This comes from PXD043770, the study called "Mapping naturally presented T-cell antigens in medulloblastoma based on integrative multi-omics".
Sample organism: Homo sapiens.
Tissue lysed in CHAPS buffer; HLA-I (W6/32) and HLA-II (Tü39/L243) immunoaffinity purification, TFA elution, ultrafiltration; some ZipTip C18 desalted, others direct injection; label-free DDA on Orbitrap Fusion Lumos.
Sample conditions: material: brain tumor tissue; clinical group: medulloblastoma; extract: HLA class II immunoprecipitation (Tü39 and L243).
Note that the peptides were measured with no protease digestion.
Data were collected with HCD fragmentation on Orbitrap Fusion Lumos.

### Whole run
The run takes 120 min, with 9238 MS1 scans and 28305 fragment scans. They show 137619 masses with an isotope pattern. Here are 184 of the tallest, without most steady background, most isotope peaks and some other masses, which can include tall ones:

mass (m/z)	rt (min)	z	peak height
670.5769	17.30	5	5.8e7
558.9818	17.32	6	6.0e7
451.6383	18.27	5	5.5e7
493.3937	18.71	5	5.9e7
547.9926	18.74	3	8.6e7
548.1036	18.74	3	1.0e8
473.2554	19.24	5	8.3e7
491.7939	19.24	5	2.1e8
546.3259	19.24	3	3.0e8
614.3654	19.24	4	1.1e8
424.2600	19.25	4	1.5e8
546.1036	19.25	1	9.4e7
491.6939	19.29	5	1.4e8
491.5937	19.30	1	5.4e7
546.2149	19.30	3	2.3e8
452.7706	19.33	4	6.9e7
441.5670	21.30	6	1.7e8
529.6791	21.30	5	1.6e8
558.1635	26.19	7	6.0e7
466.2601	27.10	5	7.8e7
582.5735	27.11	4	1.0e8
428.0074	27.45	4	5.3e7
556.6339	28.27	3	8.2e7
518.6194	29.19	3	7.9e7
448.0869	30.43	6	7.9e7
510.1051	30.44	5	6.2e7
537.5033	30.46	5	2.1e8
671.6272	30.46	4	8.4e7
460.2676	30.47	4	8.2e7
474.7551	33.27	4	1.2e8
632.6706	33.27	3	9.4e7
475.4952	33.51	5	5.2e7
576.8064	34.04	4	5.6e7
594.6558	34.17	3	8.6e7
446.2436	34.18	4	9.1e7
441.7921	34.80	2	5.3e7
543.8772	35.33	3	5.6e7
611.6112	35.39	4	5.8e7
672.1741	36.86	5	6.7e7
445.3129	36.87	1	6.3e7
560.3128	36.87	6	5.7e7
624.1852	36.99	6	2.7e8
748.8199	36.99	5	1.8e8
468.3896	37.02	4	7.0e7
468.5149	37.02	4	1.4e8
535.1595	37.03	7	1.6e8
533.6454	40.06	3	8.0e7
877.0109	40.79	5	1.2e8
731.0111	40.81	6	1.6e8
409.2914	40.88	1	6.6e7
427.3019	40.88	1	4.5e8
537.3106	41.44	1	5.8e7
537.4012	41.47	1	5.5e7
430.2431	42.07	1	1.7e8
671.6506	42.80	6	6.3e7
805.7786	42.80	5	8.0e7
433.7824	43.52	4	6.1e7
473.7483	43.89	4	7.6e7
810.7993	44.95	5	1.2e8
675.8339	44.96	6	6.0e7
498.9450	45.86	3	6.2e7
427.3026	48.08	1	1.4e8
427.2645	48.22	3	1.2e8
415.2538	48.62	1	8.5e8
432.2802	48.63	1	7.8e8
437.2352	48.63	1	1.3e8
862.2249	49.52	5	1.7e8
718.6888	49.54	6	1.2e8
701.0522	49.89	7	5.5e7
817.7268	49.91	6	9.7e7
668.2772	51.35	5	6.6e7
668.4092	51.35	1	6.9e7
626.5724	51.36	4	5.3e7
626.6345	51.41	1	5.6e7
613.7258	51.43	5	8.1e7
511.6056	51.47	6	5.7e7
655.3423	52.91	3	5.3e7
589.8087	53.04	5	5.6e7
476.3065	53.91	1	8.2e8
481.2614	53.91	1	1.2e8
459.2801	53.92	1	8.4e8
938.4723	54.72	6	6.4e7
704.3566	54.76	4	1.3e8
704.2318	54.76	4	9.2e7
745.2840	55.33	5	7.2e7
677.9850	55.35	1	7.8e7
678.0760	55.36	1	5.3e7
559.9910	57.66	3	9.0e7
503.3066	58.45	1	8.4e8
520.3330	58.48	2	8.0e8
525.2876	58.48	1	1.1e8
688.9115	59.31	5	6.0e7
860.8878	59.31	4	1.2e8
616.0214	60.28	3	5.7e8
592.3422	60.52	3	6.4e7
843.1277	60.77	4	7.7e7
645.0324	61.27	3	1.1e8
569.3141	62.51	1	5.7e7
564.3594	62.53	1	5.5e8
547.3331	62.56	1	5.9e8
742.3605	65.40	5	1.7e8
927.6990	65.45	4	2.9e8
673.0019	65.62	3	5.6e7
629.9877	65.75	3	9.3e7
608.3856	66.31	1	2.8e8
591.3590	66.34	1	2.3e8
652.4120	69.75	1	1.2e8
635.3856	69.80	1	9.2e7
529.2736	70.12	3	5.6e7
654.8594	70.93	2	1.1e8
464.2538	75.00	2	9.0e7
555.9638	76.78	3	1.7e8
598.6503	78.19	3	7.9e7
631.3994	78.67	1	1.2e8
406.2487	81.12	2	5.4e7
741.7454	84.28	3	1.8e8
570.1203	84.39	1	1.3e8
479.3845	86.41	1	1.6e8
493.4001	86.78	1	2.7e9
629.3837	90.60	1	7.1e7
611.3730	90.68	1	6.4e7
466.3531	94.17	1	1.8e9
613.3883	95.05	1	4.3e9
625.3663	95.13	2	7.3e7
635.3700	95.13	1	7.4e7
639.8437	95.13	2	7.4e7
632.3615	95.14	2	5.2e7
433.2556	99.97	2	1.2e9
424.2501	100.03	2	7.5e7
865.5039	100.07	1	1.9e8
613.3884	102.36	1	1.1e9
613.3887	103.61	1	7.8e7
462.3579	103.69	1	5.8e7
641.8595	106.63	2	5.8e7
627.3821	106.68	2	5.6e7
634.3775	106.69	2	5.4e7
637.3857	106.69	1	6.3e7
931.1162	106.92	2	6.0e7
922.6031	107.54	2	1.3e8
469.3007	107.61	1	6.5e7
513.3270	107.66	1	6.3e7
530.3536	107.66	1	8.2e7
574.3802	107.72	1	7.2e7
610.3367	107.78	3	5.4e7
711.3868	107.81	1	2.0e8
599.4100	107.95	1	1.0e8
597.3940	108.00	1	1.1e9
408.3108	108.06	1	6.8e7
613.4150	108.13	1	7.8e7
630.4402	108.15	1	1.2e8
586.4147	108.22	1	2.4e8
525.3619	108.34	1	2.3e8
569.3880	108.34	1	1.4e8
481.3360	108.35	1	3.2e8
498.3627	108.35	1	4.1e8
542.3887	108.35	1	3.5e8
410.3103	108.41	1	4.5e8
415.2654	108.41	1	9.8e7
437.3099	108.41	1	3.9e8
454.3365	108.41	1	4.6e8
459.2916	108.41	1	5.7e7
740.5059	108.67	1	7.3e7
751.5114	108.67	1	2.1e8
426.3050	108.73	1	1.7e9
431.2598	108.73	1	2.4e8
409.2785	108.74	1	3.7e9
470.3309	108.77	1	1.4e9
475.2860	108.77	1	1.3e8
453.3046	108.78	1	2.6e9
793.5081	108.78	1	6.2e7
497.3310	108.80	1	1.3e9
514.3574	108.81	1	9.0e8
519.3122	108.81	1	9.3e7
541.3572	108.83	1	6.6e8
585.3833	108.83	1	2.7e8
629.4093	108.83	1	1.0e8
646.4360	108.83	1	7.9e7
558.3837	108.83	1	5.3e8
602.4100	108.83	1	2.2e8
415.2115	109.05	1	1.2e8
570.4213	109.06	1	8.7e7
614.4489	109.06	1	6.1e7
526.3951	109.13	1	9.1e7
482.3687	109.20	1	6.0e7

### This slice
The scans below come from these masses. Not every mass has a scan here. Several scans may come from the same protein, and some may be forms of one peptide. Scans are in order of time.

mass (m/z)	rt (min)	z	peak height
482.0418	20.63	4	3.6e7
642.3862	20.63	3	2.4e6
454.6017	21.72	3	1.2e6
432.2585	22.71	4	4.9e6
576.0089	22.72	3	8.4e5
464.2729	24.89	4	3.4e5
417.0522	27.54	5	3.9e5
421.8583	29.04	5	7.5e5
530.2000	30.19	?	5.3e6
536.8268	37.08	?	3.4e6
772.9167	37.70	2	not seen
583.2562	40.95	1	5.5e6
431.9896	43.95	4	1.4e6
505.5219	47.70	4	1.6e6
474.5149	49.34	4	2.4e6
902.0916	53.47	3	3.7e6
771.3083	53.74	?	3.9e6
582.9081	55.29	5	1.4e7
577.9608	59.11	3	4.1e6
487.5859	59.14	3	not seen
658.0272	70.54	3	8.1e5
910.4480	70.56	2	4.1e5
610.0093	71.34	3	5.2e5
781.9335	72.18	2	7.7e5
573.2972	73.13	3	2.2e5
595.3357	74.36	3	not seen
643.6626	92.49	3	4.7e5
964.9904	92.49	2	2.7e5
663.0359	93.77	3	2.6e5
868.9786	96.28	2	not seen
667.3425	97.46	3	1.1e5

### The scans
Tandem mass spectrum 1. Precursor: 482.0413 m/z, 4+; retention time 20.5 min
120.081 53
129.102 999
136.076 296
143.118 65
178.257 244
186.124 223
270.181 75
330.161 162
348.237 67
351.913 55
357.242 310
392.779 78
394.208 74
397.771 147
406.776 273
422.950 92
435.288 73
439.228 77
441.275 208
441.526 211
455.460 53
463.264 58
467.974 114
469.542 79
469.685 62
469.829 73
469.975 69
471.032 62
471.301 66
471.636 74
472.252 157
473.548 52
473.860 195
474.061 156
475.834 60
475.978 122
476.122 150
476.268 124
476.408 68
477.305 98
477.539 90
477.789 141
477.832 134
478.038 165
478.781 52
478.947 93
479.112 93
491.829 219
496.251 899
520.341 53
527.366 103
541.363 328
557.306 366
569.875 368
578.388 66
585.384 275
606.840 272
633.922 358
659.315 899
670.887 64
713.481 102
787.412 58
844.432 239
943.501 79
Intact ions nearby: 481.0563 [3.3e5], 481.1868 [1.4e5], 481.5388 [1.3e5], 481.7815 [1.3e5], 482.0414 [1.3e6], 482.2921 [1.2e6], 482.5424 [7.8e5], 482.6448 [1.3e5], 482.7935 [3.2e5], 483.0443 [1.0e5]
Best candidate: AKRTKKVGIVGKYGTRY
P(correct): 99%
Source protein: Large ribosomal subunit protein eL43 (RPL37A, P61513)
What each peak is: Imm-Y at 136.076, GK internal at 186.124, VGI internal at 270.181, y5(2+) at 330.161, b6-H2O(2+) at 348.237, b6(2+) at 357.242, y6(2+) at 394.208, b7-H2O(2+) at 397.771, b7(2+) at 406.776, b12(3+) at 422.950, b8(2+) at 435.288, y3 at 439.228, y8(2+) at 472.252, b13(3+) at 477.305, parent-H2O(4+) at 477.539, parent-NH3(4+) at 477.789, parent-NH3(4+) 13C at 478.038, b9(2+) at 491.829, y4 at 496.251, b10(2+) at 541.363, y10(2+) at 557.306, b11(2+) at 569.875, b5 at 585.384, y11(2+) at 606.840, b12(2+) at 633.922, y5 at 659.315, y12(2+) at 670.887, b6 at 713.481, y6 at 787.412, y7 at 844.432, y8 at 943.501

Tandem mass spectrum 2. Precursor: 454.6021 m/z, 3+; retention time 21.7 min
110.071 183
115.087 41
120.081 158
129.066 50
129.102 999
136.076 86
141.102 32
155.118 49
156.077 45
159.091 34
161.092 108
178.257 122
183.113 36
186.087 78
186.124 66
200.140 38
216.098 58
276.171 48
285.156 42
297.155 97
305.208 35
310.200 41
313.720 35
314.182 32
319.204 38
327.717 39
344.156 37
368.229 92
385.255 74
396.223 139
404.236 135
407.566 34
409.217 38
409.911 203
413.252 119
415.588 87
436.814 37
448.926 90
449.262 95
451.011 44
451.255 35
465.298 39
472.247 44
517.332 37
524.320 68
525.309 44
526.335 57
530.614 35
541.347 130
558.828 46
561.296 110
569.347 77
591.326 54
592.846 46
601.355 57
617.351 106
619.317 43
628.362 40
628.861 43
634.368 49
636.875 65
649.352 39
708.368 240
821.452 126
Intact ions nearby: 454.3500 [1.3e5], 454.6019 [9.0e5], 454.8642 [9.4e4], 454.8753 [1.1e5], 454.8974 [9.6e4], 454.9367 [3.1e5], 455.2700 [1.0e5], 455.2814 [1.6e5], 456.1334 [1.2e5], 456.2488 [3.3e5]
Best candidate: KANVKIFKSQGAA
P(correct): 99%
Source protein: Malate dehydrogenase, cytoplasmic (MDH1, P40925)
What each peak is: Imm-F at 120.081, y2 at 161.092, b2-NH3 at 183.113, b2 at 200.140, ANV internal at 285.156, b3-NH3 at 297.155, b3 at 314.182, b6-NH3(2+) at 319.204, b6(2+) at 327.717, SQGA internal at 344.156, a4 at 385.255, b4-NH3 at 396.223, b4 at 413.252, parent-NH3(3+) at 448.926, parent-NH3(3+) 13C at 449.262, b8(2+) at 465.298, b5-NH3 at 524.320, b5 at 541.347, y6 at 561.296, b11-NH3(2+) at 592.846, b11(2+) at 601.355, y12(2+) at 617.351, b12-NH3(2+) at 628.362, b12-NH3(2+) 13C at 628.861, b12(2+) at 636.875, y7 at 708.368, y8 at 821.452

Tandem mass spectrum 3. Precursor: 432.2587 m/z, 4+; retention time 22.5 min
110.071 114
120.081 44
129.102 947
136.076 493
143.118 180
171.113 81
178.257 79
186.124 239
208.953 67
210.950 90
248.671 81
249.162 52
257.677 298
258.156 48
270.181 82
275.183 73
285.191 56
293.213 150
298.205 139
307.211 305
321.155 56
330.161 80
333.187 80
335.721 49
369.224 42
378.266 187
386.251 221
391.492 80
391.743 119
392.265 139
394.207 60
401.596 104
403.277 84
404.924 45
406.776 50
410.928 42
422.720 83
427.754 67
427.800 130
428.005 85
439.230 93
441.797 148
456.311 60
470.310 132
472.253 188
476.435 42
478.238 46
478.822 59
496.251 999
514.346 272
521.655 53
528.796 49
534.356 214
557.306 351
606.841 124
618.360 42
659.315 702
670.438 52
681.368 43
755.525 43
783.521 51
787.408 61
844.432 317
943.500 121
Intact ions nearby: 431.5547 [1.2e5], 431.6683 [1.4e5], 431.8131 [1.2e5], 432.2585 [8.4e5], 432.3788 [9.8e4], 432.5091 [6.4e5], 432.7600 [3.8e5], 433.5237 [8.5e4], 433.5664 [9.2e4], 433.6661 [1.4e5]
Compared with scan 1, the neutral mass is about 199.13 Da lighter. Recurring here: that scan's y5(2+), y6, y6(2+), y7, y8, y8(2+), y10(2+) and y11(2+). Shifted by that mass, divided by the ion's charge: that scan's b5 to 386.251 (b3 here), b6 to 514.346 (b4 here), b6(2+) to 257.677 (b4(2+) here), b7(2+) to 307.211 (b5(2+) here), b8(2+) to 335.721 (b6(2+) here).
Best candidate: RTKKVGIVGKYGTRY
P(correct): 99%
Source protein: Large ribosomal subunit protein eL43 (RPL37A, P61513)
What each peak is: Imm-Y at 136.076, GI-CO internal at 143.118, GI internal at 171.113, GK internal at 186.124, b4-H2O(2+) at 248.671, b4-NH3(2+) at 249.162, b4(2+) at 257.677, b2 at 258.156, VGI internal at 270.181, KVG internal at 285.191, b5-H2O(2+) at 298.205, b5(2+) at 307.211, y2-NH3 at 321.155, y5(2+) at 330.161, b6(2+) at 335.721, b3-NH3 at 369.224, b3 at 386.251, b7(2+) at 392.265, y6(2+) at 394.207, b11(3+) at 410.928, y7(2+) at 422.720, parent-H2O(4+) at 427.754, parent-NH3(4+) at 428.005, y3 at 439.230, b8(2+) at 441.797, b9(2+) at 470.310, y8(2+) at 472.253, y4-H2O at 478.238, y4 at 496.251, b4 at 514.346, y9(2+) at 528.796, b10(2+) at 534.356, y10(2+) at 557.306, y11(2+) at 606.841, y5 at 659.315, b6 at 670.438, a7 at 755.525, b7 at 783.521, y6 at 787.408, y7 at 844.432, y8 at 943.500

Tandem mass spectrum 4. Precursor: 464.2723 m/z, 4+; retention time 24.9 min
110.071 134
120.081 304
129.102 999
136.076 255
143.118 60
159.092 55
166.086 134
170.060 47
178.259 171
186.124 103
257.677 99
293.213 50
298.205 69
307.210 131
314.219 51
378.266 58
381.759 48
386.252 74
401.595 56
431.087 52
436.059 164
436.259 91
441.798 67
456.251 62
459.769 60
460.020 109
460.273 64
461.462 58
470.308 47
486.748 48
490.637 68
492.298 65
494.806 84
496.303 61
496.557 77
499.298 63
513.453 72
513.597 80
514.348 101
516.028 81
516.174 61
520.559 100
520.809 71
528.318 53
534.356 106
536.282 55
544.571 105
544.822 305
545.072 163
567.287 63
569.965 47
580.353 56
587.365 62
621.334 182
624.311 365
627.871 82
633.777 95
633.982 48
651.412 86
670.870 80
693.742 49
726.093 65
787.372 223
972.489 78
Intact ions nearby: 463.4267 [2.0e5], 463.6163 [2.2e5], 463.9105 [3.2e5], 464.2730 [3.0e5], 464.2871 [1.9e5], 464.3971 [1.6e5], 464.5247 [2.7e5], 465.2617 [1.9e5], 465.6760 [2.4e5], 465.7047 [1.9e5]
Relative to scan 3, the neutral mass is about 128.05 Da heavier. Recurring here: scan 3's b3, b4, b4(2+), b5(2+), b8(2+), b9(2+) and b10(2+). Shifted by that mass, divided by the ion's charge: scan 3's y3 to 567.287 (y5 here), y4 to 624.311 (y6 here), y5 to 787.372 (y7 here), y7 to 972.489 (y9 here), y7(2+) to 486.748 (y9(2+) here).
Best candidate: RTKKVGIVGKYGTRYGA
P(correct): 99%
Source protein: Large ribosomal subunit protein eL43 (RPL37A, P61513)
What each peak is: Imm-Y at 136.076, b4(2+) at 257.677, b5-H2O(2+) at 298.205, b5(2+) at 307.210, b3 at 386.252, b8(2+) at 441.798, parent-H2O(4+) at 459.769, parent-NH3(4+) at 460.020, parent-NH3(4+) 13C at 460.273, b9(2+) at 470.308, y9(2+) at 486.748, b4 at 514.348, b10(2+) at 534.356, y10(2+) at 536.282, y5 at 567.287, y12(2+) at 621.334, y6 at 624.311, y13(2+) at 670.870, y7 at 787.372, y9 at 972.489

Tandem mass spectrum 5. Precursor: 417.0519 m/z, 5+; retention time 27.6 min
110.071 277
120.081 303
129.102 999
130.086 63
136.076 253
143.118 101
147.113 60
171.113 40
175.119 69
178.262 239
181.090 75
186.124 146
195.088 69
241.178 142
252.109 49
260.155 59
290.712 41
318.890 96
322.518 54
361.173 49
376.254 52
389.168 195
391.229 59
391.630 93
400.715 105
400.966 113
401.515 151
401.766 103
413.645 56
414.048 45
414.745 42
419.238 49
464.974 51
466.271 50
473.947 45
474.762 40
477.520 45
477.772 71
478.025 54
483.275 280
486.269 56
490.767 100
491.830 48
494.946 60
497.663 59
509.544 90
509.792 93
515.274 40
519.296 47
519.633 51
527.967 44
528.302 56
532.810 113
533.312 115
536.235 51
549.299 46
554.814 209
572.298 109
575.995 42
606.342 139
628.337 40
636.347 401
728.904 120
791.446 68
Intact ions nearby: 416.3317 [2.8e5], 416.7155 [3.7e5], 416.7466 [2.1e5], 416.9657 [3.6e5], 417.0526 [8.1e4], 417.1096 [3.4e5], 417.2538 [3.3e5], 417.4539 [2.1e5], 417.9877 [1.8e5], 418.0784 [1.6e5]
Best candidate: KKVGIVGKYGTRYGASLRK
P(correct): 90%
Source protein: Large ribosomal subunit protein eL43 (RPL37A, P61513)
What each peak is: b2(2+) at 129.102, y1-NH3 at 130.086, Imm-Y at 136.076, y1 at 147.113, parent-NH3(5+) at 413.645, y13(3+) at 486.269, y14(3+) at 519.296, y14(3+) 13C at 519.633, y10(2+) at 554.814, y16(3+) at 575.995, y11(2+) at 636.347, y13(2+) at 728.904
Apparently also in the isolation window: HGGHFVHM(+15.99)RGLPFR [z=4] - y1 at 175.119, b2 at 195.088, b3 at 252.109, b4 at 389.168, y3 at 419.238, b5 at 536.235

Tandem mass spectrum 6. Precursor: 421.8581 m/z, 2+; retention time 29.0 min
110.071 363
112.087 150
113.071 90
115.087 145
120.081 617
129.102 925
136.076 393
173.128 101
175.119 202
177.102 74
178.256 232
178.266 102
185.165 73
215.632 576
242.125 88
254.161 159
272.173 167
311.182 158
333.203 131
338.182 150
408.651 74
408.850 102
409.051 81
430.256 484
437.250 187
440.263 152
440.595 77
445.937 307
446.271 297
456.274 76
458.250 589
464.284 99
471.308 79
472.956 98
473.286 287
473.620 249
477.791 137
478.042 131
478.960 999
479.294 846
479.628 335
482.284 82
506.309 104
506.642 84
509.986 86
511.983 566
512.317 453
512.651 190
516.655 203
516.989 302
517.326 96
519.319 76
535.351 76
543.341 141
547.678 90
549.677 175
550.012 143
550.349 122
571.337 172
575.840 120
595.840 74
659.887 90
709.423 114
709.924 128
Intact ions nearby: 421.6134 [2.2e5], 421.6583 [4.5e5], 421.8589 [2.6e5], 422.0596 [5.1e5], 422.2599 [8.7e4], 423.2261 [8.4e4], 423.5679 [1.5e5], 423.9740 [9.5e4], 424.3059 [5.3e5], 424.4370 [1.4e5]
Best candidate: unassigned

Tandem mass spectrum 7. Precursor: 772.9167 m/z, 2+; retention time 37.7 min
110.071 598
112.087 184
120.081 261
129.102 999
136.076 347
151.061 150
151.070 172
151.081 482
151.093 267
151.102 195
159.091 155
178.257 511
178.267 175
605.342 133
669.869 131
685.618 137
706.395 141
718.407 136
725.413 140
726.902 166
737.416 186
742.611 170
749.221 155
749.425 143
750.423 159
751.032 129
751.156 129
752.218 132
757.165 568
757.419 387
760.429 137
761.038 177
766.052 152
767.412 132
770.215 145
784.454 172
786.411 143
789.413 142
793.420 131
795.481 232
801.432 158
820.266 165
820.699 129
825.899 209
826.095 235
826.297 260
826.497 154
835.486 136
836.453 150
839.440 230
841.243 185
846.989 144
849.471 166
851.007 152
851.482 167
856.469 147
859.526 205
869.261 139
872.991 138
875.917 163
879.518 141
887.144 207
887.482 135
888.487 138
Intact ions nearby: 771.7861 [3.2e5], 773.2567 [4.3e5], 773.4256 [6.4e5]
Best candidate: no peptide assigned

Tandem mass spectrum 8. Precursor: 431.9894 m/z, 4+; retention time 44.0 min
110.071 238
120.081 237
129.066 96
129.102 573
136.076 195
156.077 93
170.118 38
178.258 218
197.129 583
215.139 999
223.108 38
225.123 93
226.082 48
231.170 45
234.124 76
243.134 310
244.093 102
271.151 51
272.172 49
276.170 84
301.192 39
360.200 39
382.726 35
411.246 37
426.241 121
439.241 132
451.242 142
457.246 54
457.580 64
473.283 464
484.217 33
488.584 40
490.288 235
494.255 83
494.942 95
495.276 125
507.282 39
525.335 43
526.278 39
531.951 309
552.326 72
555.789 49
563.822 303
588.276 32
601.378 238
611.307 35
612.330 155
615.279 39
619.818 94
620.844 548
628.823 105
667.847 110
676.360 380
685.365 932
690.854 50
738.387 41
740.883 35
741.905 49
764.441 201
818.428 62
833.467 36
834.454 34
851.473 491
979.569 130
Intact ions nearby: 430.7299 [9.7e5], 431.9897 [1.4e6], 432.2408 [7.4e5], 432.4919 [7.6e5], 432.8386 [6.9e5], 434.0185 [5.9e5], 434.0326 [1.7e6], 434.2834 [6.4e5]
Best candidate: IEIENFKSYKGRQI
P(correct): 99%
Source protein: Structural maintenance of chromosomes protein 1A (SMC1A, Q14683)
What each peak is: Imm-F at 120.081, Imm-Y at 136.076, a2 at 215.139, b2-H2O at 225.123, EN-H2O internal at 226.082, b2 at 243.134, EN internal at 244.093, FK internal at 276.170, y5(2+) at 301.192, y6(2+) at 382.726, y7(2+) at 426.241, y11(3+) at 457.246, y11(3+) 13C at 457.580, y4 at 473.283, y8(2+) at 490.288, y12(3+) at 494.942, y12(3+) 13C at 495.276, b13(3+) at 531.951, y9(2+) at 563.822, y5 at 601.378, y10-NH3(2+) at 612.330, y10(2+) at 620.844, y11-H2O(2+) at 676.360, y11(2+) at 685.365, y12(2+) at 741.905, y6 at 764.441, y7-H2O at 833.467, y7-NH3 at 834.454, y7 at 851.473, y8 at 979.569

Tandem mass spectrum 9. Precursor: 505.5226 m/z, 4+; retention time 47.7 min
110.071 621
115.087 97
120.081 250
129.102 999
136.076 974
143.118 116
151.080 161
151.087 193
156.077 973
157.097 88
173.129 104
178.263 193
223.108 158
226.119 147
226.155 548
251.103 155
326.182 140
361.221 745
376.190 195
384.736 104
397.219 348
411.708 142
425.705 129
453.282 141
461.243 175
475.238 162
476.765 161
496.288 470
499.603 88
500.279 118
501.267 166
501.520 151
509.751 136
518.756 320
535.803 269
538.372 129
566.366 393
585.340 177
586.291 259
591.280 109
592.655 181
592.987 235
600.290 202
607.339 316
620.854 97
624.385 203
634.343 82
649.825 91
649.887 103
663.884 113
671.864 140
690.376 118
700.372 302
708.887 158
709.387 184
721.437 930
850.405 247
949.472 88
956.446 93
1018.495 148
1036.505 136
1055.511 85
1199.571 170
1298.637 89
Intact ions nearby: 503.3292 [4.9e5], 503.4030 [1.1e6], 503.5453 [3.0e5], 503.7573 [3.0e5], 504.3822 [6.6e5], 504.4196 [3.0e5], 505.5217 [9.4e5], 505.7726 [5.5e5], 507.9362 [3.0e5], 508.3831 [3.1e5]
Best candidate: DKDRTYAVSYVPKVAGLH
P(correct): 98%
Source protein: Filamin-C (FLNC, Q14315)
What each peak is: Imm-H at 110.071, Imm-Y at 136.076, y1 at 156.077, SY-CO internal at 223.108, b2-H2O at 226.119, PK internal at 226.155, SY internal at 251.103, y3 at 326.182, y7(2+) at 361.221, y4 at 397.219, b7(2+) at 425.705, PKVAG internal at 453.282, b8(2+) at 475.238, y17(4+) at 476.765, y5 at 496.288, parent-NH3(4+) at 501.267, parent-NH3(4+) 13C at 501.520, b9-H2O(2+) at 509.751, b9(2+) at 518.756, y10(2+) at 535.803, PKVAGL internal at 566.366, y11(2+) at 585.340, b10-H2O(2+) at 591.280, y16(3+) at 592.655, y16(3+) 13C at 592.987, b10(2+) at 600.290, y12(2+) at 620.854, y6 at 624.385, b11(2+) at 649.825, y7 at 721.437, b7 at 850.405, b8 at 949.472, b9-H2O at 1018.495, b9 at 1036.505, b10 at 1199.571, b11 at 1298.637

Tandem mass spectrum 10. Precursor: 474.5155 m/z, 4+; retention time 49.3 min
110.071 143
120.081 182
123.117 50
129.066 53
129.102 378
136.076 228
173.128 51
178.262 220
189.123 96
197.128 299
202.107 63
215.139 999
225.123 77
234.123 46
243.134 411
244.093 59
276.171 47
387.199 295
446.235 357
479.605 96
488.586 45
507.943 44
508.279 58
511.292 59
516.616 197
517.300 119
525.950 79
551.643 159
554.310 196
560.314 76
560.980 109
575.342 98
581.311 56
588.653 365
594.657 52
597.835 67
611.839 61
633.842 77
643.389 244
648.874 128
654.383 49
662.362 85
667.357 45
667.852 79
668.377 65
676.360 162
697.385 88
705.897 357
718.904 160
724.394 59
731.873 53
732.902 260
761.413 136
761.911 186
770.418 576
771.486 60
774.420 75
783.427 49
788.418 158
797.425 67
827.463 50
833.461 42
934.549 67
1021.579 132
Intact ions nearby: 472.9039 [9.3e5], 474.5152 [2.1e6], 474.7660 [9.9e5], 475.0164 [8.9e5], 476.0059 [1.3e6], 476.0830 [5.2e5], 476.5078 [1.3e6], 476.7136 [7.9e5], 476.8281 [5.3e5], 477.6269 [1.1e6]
Compared with scan 8, this peptide measures about 170.10 Da heavier. The peaks in common include that scan's b2. Moved by the same mass, divided by the ion's charge: that scan's y4 to 643.389 (y6 here), y5 to 771.486 (y7 here), y6 to 934.549 (y8 here), y7 to 1021.579 (y9 here), y7(2+) to 511.292 (y9(2+) here).
Best candidate: IEIENFKSYKGRQIIG
P(correct): 99%
Source protein: Structural maintenance of chromosomes protein 1A (SMC1A, Q14683)
What each peak is: Imm-F at 120.081, Imm-Y at 136.076, y2 at 189.123, a2 at 215.139, b2-H2O at 225.123, b2 at 243.134, EN internal at 244.093, FK internal at 276.171, y9(2+) at 511.292, y14(3+) at 551.643, y10(2+) at 575.342, y15(3+) at 594.657, y6 at 643.389, y11(2+) at 648.874, y12-NH3(2+) at 697.385, y12(2+) at 705.897, b12-H2O(2+) at 724.394, y13-H2O(2+) at 761.413, y13-NH3(2+) at 761.911, y13(2+) at 770.418, y7 at 771.486, b13-H2O(2+) at 788.418, b13(2+) at 797.425, y8 at 934.549, y9 at 1021.579

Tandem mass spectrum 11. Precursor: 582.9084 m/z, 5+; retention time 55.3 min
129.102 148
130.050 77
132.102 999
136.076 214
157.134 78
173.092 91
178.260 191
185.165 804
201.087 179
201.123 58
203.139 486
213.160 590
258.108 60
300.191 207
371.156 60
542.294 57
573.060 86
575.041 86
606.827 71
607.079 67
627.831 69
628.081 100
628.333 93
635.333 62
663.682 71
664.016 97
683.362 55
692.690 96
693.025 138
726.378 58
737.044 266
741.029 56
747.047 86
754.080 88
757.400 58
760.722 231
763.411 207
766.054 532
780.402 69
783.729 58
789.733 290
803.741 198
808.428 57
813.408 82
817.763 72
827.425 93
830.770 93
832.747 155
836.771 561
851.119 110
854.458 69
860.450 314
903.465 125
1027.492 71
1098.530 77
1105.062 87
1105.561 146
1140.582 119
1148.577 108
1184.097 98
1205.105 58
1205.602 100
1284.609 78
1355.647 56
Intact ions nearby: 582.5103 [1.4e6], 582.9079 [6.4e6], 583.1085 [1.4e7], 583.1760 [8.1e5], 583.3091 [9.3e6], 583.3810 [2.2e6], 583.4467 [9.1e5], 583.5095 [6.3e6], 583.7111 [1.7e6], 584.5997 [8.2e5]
Best candidate: KKVYAEYSSFRLEPESEFYRLRL
P(correct): 60%
Alternative assignments: KEIM(+15.99)KVDPDDLPRQEELADNLLISL (15%)
More than one sequence is compatible with the scan.
Source protein: Angiopoietin-related protein 1 (ANGPTL1, O95841), if the peptide is right
What each peak is (best match): b2(2+) at 129.102, y1 at 132.102, Imm-Y at 136.076, y8(2+) at 542.294, y9(2+) at 606.827, y13(2+) at 854.458

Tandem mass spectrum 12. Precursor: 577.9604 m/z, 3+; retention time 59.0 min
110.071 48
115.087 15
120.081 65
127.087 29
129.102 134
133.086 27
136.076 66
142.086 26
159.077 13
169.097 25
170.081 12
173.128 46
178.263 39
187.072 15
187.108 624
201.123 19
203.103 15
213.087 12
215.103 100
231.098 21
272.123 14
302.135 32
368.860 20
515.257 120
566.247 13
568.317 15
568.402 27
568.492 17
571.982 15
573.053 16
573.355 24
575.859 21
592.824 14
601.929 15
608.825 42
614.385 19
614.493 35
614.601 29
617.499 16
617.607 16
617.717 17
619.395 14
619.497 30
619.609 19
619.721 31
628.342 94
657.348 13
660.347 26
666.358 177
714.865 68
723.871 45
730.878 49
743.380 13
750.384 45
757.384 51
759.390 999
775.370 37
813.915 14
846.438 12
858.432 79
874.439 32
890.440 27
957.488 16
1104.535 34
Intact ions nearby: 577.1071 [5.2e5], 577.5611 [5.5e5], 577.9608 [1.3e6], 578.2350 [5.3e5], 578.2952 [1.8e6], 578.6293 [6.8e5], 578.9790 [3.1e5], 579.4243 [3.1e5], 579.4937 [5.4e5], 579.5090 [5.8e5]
Best candidate: DVGEFRAVTELGRPDA
P(correct): 99%
Source protein: HLA class II histocompatibility antigen, DRB1 beta chain (HLA-DRB1, P01911)
What each peak is: Imm-F at 120.081, VT-CO internal at 173.128, y2-H2O at 187.072, a2 at 187.108, VT internal at 201.123, TE-CO internal at 203.103, PD internal at 213.087, b2 at 215.103, TE internal at 231.098, b3 at 272.123, y3 at 302.135, y5 at 515.257, y11(2+) at 592.824, y6 at 628.342, y12-H2O(2+) at 657.348, y12(2+) at 666.358, y13(2+) at 730.878, y14-H2O(2+) at 750.384, y7 at 757.384, y14(2+) at 759.390, b7 at 775.370, y8 at 858.432, b8 at 874.439, b10 at 1104.535

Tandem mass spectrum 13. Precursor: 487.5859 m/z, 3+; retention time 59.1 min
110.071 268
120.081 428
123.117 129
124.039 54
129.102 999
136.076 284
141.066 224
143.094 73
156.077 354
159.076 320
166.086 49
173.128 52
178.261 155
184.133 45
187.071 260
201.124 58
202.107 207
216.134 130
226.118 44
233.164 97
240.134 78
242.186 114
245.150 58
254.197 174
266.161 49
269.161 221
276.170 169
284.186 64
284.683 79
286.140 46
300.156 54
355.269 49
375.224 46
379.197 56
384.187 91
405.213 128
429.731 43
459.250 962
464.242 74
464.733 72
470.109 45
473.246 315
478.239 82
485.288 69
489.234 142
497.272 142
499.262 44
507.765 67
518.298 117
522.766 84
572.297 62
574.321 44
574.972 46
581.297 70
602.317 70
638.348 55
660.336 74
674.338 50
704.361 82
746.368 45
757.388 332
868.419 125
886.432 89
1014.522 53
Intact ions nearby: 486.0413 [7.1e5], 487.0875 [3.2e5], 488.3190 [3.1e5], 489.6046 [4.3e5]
Best candidate: GEIFKEPYLDIH
P(correct): 99%
Source protein: Hedgehog-interacting protein (HHIP, Q96QV1)
What each peak is: Imm-H at 110.071, Imm-F at 120.081, Imm-Y at 136.076, y1 at 156.077, a2 at 159.076, b2 at 187.071, y4-H2O(2+) at 240.134, y2 at 269.161, b3 at 300.156, y6(2+) at 379.197, y3 at 384.187, FKE internal at 405.213, PYLD internal at 489.234, y4 at 497.272, y8(2+) at 507.765, EIFK internal at 518.298, y9-H2O(2+) at 572.297, y9(2+) at 581.297, PYLDI internal at 602.317, y5 at 660.336, b6 at 704.361, y6 at 757.388, y7-H2O at 868.419, y7 at 886.432, y8 at 1014.522

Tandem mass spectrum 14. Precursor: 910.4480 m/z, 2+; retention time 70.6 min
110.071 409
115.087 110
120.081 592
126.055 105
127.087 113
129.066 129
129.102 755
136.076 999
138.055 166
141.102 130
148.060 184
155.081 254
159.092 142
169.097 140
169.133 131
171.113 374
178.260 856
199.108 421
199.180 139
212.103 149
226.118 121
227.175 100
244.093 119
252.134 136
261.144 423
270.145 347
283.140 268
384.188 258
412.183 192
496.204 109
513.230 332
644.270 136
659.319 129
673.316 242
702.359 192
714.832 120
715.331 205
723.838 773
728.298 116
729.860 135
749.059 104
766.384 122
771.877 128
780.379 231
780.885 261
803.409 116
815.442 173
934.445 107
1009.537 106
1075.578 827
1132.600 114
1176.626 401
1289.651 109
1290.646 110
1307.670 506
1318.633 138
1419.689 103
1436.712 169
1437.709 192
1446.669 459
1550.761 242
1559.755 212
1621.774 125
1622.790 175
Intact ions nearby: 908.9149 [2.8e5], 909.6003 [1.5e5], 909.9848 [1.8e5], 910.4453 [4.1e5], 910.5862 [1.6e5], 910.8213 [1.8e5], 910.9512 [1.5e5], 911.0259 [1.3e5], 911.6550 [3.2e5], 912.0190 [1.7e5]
Best candidate: TPANEMTPTRFAEIIE
P(correct): 99%
Source protein: Cytosol aminopeptidase (LAP3, P28838)
What each peak is: Imm-F at 120.081, PA-CO internal at 141.102, y1 at 148.060, PA internal at 169.097, a2 at 171.113, b2 at 199.108, II-CO internal at 199.180, II internal at 227.175, NE internal at 244.093, b3-H2O at 252.134, y2 at 261.144, b3 at 270.145, PAN internal at 283.140, b4 at 384.188, PANE internal at 412.183, b5-NH3 at 496.204, b5 at 513.230, b6 at 644.270, b12(2+) at 659.319, PTRFAE internal at 702.359, b13-H2O(2+) at 714.832, b13-NH3(2+) at 715.331, b13(2+) at 723.838, b7-NH3 at 728.298, b14(2+) at 780.379, b14(2+) 13C at 780.885, y9 at 1075.578, y10 at 1176.626, y11-H2O at 1289.651, y11-NH3 at 1290.646, y11 at 1307.670, y12-NH3 at 1419.689, y12 at 1436.712, y12 13C at 1437.709, b13 at 1446.669, y13 at 1550.761, b14 at 1559.755

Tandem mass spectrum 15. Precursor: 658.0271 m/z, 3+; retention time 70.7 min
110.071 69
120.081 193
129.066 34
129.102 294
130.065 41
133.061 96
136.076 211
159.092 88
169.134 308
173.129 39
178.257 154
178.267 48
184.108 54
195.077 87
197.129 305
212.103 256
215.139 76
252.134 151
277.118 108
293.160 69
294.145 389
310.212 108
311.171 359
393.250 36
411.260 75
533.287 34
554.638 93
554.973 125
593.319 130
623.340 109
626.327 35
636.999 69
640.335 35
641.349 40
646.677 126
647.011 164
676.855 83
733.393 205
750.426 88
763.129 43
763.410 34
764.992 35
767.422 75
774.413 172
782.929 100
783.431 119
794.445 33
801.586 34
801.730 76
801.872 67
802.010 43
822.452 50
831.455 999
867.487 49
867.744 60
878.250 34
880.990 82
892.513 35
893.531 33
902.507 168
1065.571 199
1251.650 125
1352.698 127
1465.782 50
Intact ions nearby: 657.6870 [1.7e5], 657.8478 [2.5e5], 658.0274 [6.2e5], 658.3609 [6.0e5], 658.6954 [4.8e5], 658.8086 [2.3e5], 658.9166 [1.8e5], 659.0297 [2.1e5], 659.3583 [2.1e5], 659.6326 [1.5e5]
Best candidate: NPVPVITWYKDNRLLSG
P(correct): 99%
Source protein: Hemicentin-1 (HMCN1, Q96RW7)
What each peak is: Imm-Y at 136.076, Imm-W at 159.092, PV-CO internal at 169.134, a2 at 184.108, b2-NH3 at 195.077, PV internal at 197.129, b2 at 212.103, IT internal at 215.139, b3-H2O at 293.160, b3-NH3 at 294.145, PVI internal at 310.212, b3 at 311.171, PVPV internal at 393.250, PVIT internal at 411.260, y9(2+) at 533.287, y14(3+) at 554.638, y14(3+) 13C at 554.973, y10(2+) at 626.327, y11(2+) at 676.855, y12(2+) at 733.393, y7 at 774.413, y13(2+) at 782.929, y13(2+) 13C at 783.431, y14-H2O(2+) at 822.452, y14(2+) at 831.455, y15(2+) at 880.990, y8 at 902.507, y9 at 1065.571, y10 at 1251.650, y11 at 1352.698, y12 at 1465.782

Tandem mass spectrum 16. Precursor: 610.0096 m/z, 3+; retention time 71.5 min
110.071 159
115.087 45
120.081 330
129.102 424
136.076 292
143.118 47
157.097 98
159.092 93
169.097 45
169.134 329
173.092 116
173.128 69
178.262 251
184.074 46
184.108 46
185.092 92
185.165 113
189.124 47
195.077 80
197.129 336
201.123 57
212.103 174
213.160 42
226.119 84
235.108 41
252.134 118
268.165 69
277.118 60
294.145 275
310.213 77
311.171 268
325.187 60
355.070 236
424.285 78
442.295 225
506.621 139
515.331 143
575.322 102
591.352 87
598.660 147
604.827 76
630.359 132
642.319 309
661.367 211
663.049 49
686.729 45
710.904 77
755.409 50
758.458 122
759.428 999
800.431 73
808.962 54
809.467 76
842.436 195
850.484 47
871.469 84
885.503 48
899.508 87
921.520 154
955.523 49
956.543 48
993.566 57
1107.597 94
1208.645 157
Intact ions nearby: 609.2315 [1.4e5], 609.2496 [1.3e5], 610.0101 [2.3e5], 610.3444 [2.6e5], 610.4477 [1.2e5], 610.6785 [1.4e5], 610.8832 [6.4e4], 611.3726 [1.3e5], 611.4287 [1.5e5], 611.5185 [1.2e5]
Relative to scan 15, this peptide measures about 144.05 Da lighter. Recurring here: scan 15's b2 and b3. Shifted by that mass: that scan's y7 to 630.359 (y5 here), y8 to 758.458 (y6 here), y9 to 921.520 (y7 here), y10 to 1107.597 (y8 here), y11 to 1208.645 (y9 here).
Best candidate: NPVPVITWYKDNRLL
P(correct): 99%
Source protein: Hemicentin-1 (HMCN1, Q96RW7)
What each peak is: Imm-Y at 136.076, Imm-W at 159.092, a2 at 184.108, b2-NH3 at 195.077, b2 at 212.103, b3-NH3 at 294.145, PVI internal at 310.213, b3 at 311.171, y12(3+) at 506.621, y4 at 515.331, y9(2+) at 604.827, y5 at 630.359, y10(2+) at 661.367, y11(2+) at 710.904, y6 at 758.458, y12(2+) at 759.428, y13(2+) at 808.962, y13(2+) 13C at 809.467, y7 at 921.520, y8 at 1107.597, y9 at 1208.645

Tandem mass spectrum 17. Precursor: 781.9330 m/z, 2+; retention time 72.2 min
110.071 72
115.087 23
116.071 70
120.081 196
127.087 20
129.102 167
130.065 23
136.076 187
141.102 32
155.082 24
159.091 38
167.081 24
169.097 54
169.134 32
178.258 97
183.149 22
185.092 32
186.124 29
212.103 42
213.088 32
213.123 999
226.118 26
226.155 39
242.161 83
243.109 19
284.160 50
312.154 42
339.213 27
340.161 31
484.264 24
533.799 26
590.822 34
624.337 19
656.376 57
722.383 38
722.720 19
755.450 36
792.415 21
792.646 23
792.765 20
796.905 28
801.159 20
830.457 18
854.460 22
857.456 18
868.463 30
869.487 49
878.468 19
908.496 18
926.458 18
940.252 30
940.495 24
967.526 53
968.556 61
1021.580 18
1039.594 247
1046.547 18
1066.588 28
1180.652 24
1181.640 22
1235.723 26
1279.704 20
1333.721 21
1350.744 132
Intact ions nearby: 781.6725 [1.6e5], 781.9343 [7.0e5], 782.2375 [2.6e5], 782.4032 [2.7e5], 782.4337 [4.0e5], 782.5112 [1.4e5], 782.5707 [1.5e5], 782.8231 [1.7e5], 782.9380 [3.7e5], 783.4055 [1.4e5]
Best candidate: DPVPKSPFVVNVAPP
P(correct): 99%
Source protein: Filamin-C (FLNC, Q14315)
What each peak is: y1 at 116.071, Imm-F at 120.081, AP-CO internal at 141.102, AP internal at 169.097, a2 at 185.092, b2 at 213.088, y2 at 213.123, PK internal at 226.155, y3 at 284.160, b3 at 312.154, b9(2+) at 484.264, b10(2+) at 533.799, b11(2+) at 590.822, b6 at 624.337, PKSPFV internal at 656.376, b8 at 868.463, b9 at 967.526, b10 at 1066.588, b12 at 1279.704, b13-NH3 at 1333.721, b13 at 1350.744

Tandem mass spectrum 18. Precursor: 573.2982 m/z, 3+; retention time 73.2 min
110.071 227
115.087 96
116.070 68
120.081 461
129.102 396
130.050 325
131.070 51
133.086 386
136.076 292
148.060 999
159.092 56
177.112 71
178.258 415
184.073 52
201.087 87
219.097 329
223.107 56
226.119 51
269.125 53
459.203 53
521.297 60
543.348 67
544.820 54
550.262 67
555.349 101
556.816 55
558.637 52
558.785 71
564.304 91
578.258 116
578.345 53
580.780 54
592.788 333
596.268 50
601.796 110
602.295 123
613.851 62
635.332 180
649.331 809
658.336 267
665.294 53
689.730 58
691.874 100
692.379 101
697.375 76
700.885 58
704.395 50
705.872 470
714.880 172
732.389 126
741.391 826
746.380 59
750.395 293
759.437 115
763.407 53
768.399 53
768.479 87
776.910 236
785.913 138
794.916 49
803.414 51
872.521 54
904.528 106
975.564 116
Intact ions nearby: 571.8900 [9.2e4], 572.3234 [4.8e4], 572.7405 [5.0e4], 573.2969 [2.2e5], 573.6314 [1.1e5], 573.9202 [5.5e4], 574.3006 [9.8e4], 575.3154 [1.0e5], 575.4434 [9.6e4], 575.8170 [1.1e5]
Best candidate: ESELHSYLSRLIAAE
P(correct): 99%
Source protein: E3 ubiquitin-protein ligase CHIP (STUB1, Q9UNE7)
What each peak is: Imm-H at 110.071, y1-H2O at 130.050, Imm-Y at 136.076, y1 at 148.060, y2-H2O at 201.087, y2 at 219.097, b5-H2O at 578.258, b10-H2O(2+) at 592.788, b5 at 596.268, b10(2+) at 601.796, b10(2+) 13C at 602.295, b11-H2O(2+) at 649.331, b11(2+) at 658.336, b6-H2O at 665.294, b12-H2O(2+) at 705.872, b12(2+) at 714.880, b13-H2O(2+) at 741.391, b13(2+) at 750.395, y7 at 759.437, b14-H2O(2+) at 776.910, b14(2+) at 785.913, y14(2+) at 794.916, y8 at 872.521

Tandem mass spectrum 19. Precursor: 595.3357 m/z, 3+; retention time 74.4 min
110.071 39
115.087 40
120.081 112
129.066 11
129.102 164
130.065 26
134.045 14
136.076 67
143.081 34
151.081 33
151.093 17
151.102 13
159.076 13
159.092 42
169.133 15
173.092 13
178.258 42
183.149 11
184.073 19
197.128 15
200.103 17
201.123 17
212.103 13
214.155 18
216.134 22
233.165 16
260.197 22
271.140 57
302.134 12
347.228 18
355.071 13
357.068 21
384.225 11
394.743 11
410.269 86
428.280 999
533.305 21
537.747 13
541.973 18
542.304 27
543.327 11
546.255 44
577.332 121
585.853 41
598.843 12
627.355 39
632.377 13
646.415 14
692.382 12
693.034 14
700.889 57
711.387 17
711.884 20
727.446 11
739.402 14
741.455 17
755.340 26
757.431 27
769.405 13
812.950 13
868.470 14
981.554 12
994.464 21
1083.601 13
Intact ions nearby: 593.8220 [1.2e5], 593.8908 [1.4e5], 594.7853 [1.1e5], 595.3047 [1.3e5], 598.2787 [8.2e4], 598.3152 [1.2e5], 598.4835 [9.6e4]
Best candidate: AAQIFGLSNHLVWSKL
P(correct): 99%
Source protein: Bifunctional phosphoribosylaminoimidazole carboxylase/phosphoribosylaminoimidazole succinocarboxamide synthetase (PAICS, P22234)
What each peak is: Imm-H at 110.071, a2 at 115.087, Imm-F at 120.081, b2 at 143.081, Imm-W at 159.092, y2 at 260.197, b3 at 271.140, y3 at 347.228, b4 at 384.225, y4 at 533.305, y9(2+) at 542.304, y10(2+) at 598.843, y11(2+) at 627.355, y5 at 632.377, y12-NH3(2+) at 692.382, y12(2+) at 700.889, y6-H2O at 727.446, y13(2+) at 757.431, y14-NH3(2+) at 812.950, y9 at 1083.601

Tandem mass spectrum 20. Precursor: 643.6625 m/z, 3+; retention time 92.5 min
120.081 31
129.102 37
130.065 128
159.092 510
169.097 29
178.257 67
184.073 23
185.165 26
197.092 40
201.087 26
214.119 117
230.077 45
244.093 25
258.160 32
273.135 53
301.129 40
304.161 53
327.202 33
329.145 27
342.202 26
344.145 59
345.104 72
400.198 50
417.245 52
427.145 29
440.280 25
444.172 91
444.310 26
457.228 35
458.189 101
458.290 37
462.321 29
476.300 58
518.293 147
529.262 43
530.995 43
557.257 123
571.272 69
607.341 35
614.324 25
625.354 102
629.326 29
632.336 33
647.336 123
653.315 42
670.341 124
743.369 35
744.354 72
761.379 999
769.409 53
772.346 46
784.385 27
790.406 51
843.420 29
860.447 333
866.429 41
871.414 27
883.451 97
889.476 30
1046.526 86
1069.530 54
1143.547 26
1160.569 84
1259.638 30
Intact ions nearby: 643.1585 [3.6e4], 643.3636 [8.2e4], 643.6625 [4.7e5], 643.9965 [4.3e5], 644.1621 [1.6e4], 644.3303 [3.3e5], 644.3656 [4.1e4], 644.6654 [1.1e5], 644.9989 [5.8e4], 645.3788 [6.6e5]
Best candidate: VNDDIIVNWVNETLRE
P(correct): 99%
Source protein: Plastin-2 (LCP1, P13796)
What each peak is: Imm-W at 159.092, b2-NH3 at 197.092, b2 at 214.119, ND internal at 230.077, NE internal at 244.093, NW-CO internal at 273.135, NW internal at 301.129, y2 at 304.161, IVN internal at 327.202, b3 at 329.145, DII internal at 342.202, DDI internal at 344.145, NDD internal at 345.104, VNW internal at 400.198, y3 at 417.245, b4-NH3 at 427.145, b4 at 444.172, DDII internal at 457.228, NDDI internal at 458.189, y4 at 518.293, a5 at 529.262, b5 at 557.257, y5-H2O at 629.326, y5 at 647.336, b6-NH3 at 653.315, b6 at 670.341, y6-H2O at 743.369, y6-NH3 at 744.354, y6 at 761.379, b7 at 769.409, y7-NH3 at 843.420, y7 at 860.447, b8-NH3 at 866.429, b8 at 883.451, y8 at 1046.526, b9 at 1069.530, y9-NH3 at 1143.547, y9 at 1160.569, y10 at 1259.638

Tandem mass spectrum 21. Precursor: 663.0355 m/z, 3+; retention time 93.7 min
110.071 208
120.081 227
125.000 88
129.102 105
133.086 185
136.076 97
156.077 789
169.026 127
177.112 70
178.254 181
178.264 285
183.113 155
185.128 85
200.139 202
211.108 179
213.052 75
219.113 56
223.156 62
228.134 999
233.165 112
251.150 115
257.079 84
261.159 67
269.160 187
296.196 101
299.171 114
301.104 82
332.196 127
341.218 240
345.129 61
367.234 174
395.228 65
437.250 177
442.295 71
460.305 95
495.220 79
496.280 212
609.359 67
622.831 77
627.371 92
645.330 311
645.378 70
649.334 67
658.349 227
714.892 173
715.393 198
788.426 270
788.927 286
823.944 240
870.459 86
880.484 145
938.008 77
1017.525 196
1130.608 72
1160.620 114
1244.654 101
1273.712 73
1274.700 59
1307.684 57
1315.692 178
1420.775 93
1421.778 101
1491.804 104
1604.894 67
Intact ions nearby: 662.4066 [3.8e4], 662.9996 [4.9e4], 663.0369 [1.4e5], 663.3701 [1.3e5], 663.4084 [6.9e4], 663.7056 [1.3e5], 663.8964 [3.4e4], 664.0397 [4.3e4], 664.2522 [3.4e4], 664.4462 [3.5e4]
Best candidate: LNLAFIANLFNRYPALH
P(correct): 99%
Source protein: Plastin-2 (LCP1, P13796)
What each peak is: Imm-H at 110.071, Imm-F at 120.081, Imm-Y at 136.076, y1 at 156.077, LA internal at 185.128, a2 at 200.139, b2-NH3 at 211.108, AF internal at 219.113, b2 at 228.134, FI-CO internal at 233.165, y2-H2O at 251.150, FI internal at 261.159, y2 at 269.160, NLA internal at 299.171, LAF internal at 332.196, b3 at 341.218, b4-NH3 at 395.228, y4 at 437.250, y10(2+) at 622.831, y11(2+) at 658.349, y12(2+) at 714.892, y12(2+) 13C at 715.393, y13(2+) at 788.426, y13(2+) 13C at 788.927, y14(2+) at 823.944, y7 at 870.459, y15(2+) at 880.484, y8 at 1017.525, y9 at 1130.608, y10 at 1244.654, y11 at 1315.692

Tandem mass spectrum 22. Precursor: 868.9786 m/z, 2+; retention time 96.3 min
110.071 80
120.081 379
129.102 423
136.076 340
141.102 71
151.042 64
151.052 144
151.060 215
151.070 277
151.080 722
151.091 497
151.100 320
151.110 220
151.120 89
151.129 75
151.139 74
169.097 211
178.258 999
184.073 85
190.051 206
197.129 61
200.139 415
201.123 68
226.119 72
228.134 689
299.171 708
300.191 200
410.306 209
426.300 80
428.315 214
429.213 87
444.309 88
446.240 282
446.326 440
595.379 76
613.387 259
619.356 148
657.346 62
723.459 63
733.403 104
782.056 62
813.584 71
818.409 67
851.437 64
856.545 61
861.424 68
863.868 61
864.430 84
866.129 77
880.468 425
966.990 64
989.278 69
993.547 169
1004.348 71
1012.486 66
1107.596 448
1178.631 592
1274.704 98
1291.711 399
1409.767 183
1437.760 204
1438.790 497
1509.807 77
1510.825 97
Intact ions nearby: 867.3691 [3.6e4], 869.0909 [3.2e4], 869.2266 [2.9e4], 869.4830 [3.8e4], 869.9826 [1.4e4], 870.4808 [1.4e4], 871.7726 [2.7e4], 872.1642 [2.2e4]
Best candidate: NLAFIANLFNRYPAL
P(correct): 99%
Source protein: Plastin-2 (LCP1, P13796)
What each peak is: Imm-F at 120.081, Imm-Y at 136.076, PA-CO internal at 141.102, PA internal at 169.097, a2 at 200.139, b2 at 228.134, b3 at 299.171, y3 at 300.191, b4-NH3 at 429.213, b4 at 446.240, y5 at 619.356, y6 at 733.403, y7 at 880.468, y8 at 993.547, y9 at 1107.596, y10 at 1178.631, b11 at 1274.704, y11 at 1291.711, a12 at 1409.767, b12 at 1437.760, y12 at 1438.790, y13 at 1509.807

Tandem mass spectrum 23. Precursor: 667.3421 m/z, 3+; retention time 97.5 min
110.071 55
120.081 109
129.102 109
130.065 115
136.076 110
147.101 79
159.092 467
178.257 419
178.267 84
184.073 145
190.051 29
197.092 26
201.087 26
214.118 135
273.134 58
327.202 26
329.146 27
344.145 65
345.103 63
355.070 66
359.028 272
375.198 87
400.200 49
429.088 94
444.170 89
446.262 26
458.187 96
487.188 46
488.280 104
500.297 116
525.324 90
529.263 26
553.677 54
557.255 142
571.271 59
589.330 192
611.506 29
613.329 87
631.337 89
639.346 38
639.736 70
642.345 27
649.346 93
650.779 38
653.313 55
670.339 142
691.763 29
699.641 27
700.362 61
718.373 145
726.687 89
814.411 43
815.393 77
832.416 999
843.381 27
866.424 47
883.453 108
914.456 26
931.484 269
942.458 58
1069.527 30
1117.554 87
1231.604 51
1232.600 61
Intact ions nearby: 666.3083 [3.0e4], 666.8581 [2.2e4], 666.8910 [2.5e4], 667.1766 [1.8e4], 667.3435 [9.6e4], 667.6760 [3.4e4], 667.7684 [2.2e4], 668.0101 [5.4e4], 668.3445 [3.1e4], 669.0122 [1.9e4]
Against scan 20, this peptide measures about 71.04 Da heavier. Shared peaks include scan 20's b2, b3, b4, b5, b6, b8 and b9. Shifted by that mass: scan 20's y2 to 375.198 (y3 here), y3 to 488.280 (y4 here), y4 to 589.330 (y5 here), y5 to 718.373 (y6 here), y6 to 832.416 (y7 here).
Best candidate: VNDDIIVNWVNETLREA
P(correct): 99%
Source protein: Plastin-2 (LCP1, P13796)
What each peak is: Imm-W at 159.092, b2-NH3 at 197.092, y2-H2O at 201.087, b2 at 214.118, IVN internal at 327.202, b3 at 329.146, DDI internal at 344.145, NDD internal at 345.103, y3 at 375.198, VNW internal at 400.200, b4 at 444.170, NDDI internal at 458.187, y4 at 488.280, a5 at 529.263, b5 at 557.255, y5 at 589.330, a6 at 642.345, b6-NH3 at 653.313, b6 at 670.339, y6-H2O at 700.362, y6 at 718.373, y7-H2O at 814.411, y7-NH3 at 815.393, y7 at 832.416, b8-NH3 at 866.424, b8 at 883.453, y8-NH3 at 914.456, y8 at 931.484, y16-NH3(2+) at 942.458, b9 at 1069.527, y9 at 1117.554, y10 at 1231.604, y10 13C at 1232.600

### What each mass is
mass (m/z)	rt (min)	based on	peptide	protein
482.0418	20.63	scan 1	AKRTKKVGIVGKYGTRY	RPL37A
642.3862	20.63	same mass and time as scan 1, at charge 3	AKRTKKVGIVGKYGTRY	RPL37A
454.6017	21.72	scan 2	KANVKIFKSQGAA	MDH1
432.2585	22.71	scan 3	RTKKVGIVGKYGTRY	RPL37A
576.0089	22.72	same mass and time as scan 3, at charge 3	RTKKVGIVGKYGTRY	RPL37A
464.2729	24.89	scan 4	RTKKVGIVGKYGTRYGA	RPL37A
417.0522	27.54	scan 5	KKVGIVGKYGTRYGASLRK	RPL37A
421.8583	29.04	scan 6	unassigned	-
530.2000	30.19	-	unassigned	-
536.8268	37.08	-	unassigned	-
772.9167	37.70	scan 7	unassigned	-
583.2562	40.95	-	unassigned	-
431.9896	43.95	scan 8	IEIENFKSYKGRQI	SMC1A
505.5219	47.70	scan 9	DKDRTYAVSYVPKVAGLH	FLNC
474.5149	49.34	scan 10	IEIENFKSYKGRQIIG	SMC1A
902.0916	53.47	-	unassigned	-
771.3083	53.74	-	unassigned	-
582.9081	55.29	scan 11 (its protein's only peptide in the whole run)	KKVYAEYSSFRLEPESEFYRLRL (uncertain)	ANGPTL1, if the peptide is right (rests on one peptide)
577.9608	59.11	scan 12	DVGEFRAVTELGRPDA	HLA-DRB1
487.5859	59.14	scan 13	GEIFKEPYLDIH	HHIP
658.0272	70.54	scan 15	NPVPVITWYKDNRLLSG	HMCN1
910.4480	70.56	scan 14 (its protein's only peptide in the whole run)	TPANEMTPTRFAEIIE	LAP3 (rests on one peptide)
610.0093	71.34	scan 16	NPVPVITWYKDNRLL	HMCN1
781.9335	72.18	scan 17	DPVPKSPFVVNVAPP	FLNC
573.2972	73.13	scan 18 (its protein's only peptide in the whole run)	ESELHSYLSRLIAAE	STUB1 (rests on one peptide)
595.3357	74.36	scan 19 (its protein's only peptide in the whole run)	AAQIFGLSNHLVWSKL	PAICS (rests on one peptide)
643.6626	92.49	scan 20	VNDDIIVNWVNETLRE	LCP1
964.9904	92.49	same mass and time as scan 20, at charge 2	VNDDIIVNWVNETLRE	LCP1
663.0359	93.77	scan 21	LNLAFIANLFNRYPALH	LCP1
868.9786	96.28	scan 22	NLAFIANLFNRYPAL	LCP1
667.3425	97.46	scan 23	VNDDIIVNWVNETLREA	LCP1

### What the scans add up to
- Scans 1, 3, 4 and 5: 4 peptides of Large ribosomal subunit protein eL43 (RPL37A, P61513). These scans cover residues 2-24 of its 92 residues.
- Scans 8 and 10: 2 peptides of Structural maintenance of chromosomes protein 1A (SMC1A, Q14683). These scans cover residues 7-22 of its 1233 residues.
- Scans 9 and 17: 2 peptides of Filamin-C (FLNC, Q14315). These scans cover residues 331-348 and 949-963 of its 2725 residues.
- Scans 15 and 16: 2 peptides of Hemicentin-1 (HMCN1, Q96RW7). These scans cover residues 1947-1963 of its 5635 residues.
- Scans 20, 21, 22 and 23: 4 peptides of Plastin-2 (LCP1, P13796). These scans cover residues 362-378 and 516-532 of its 627 residues.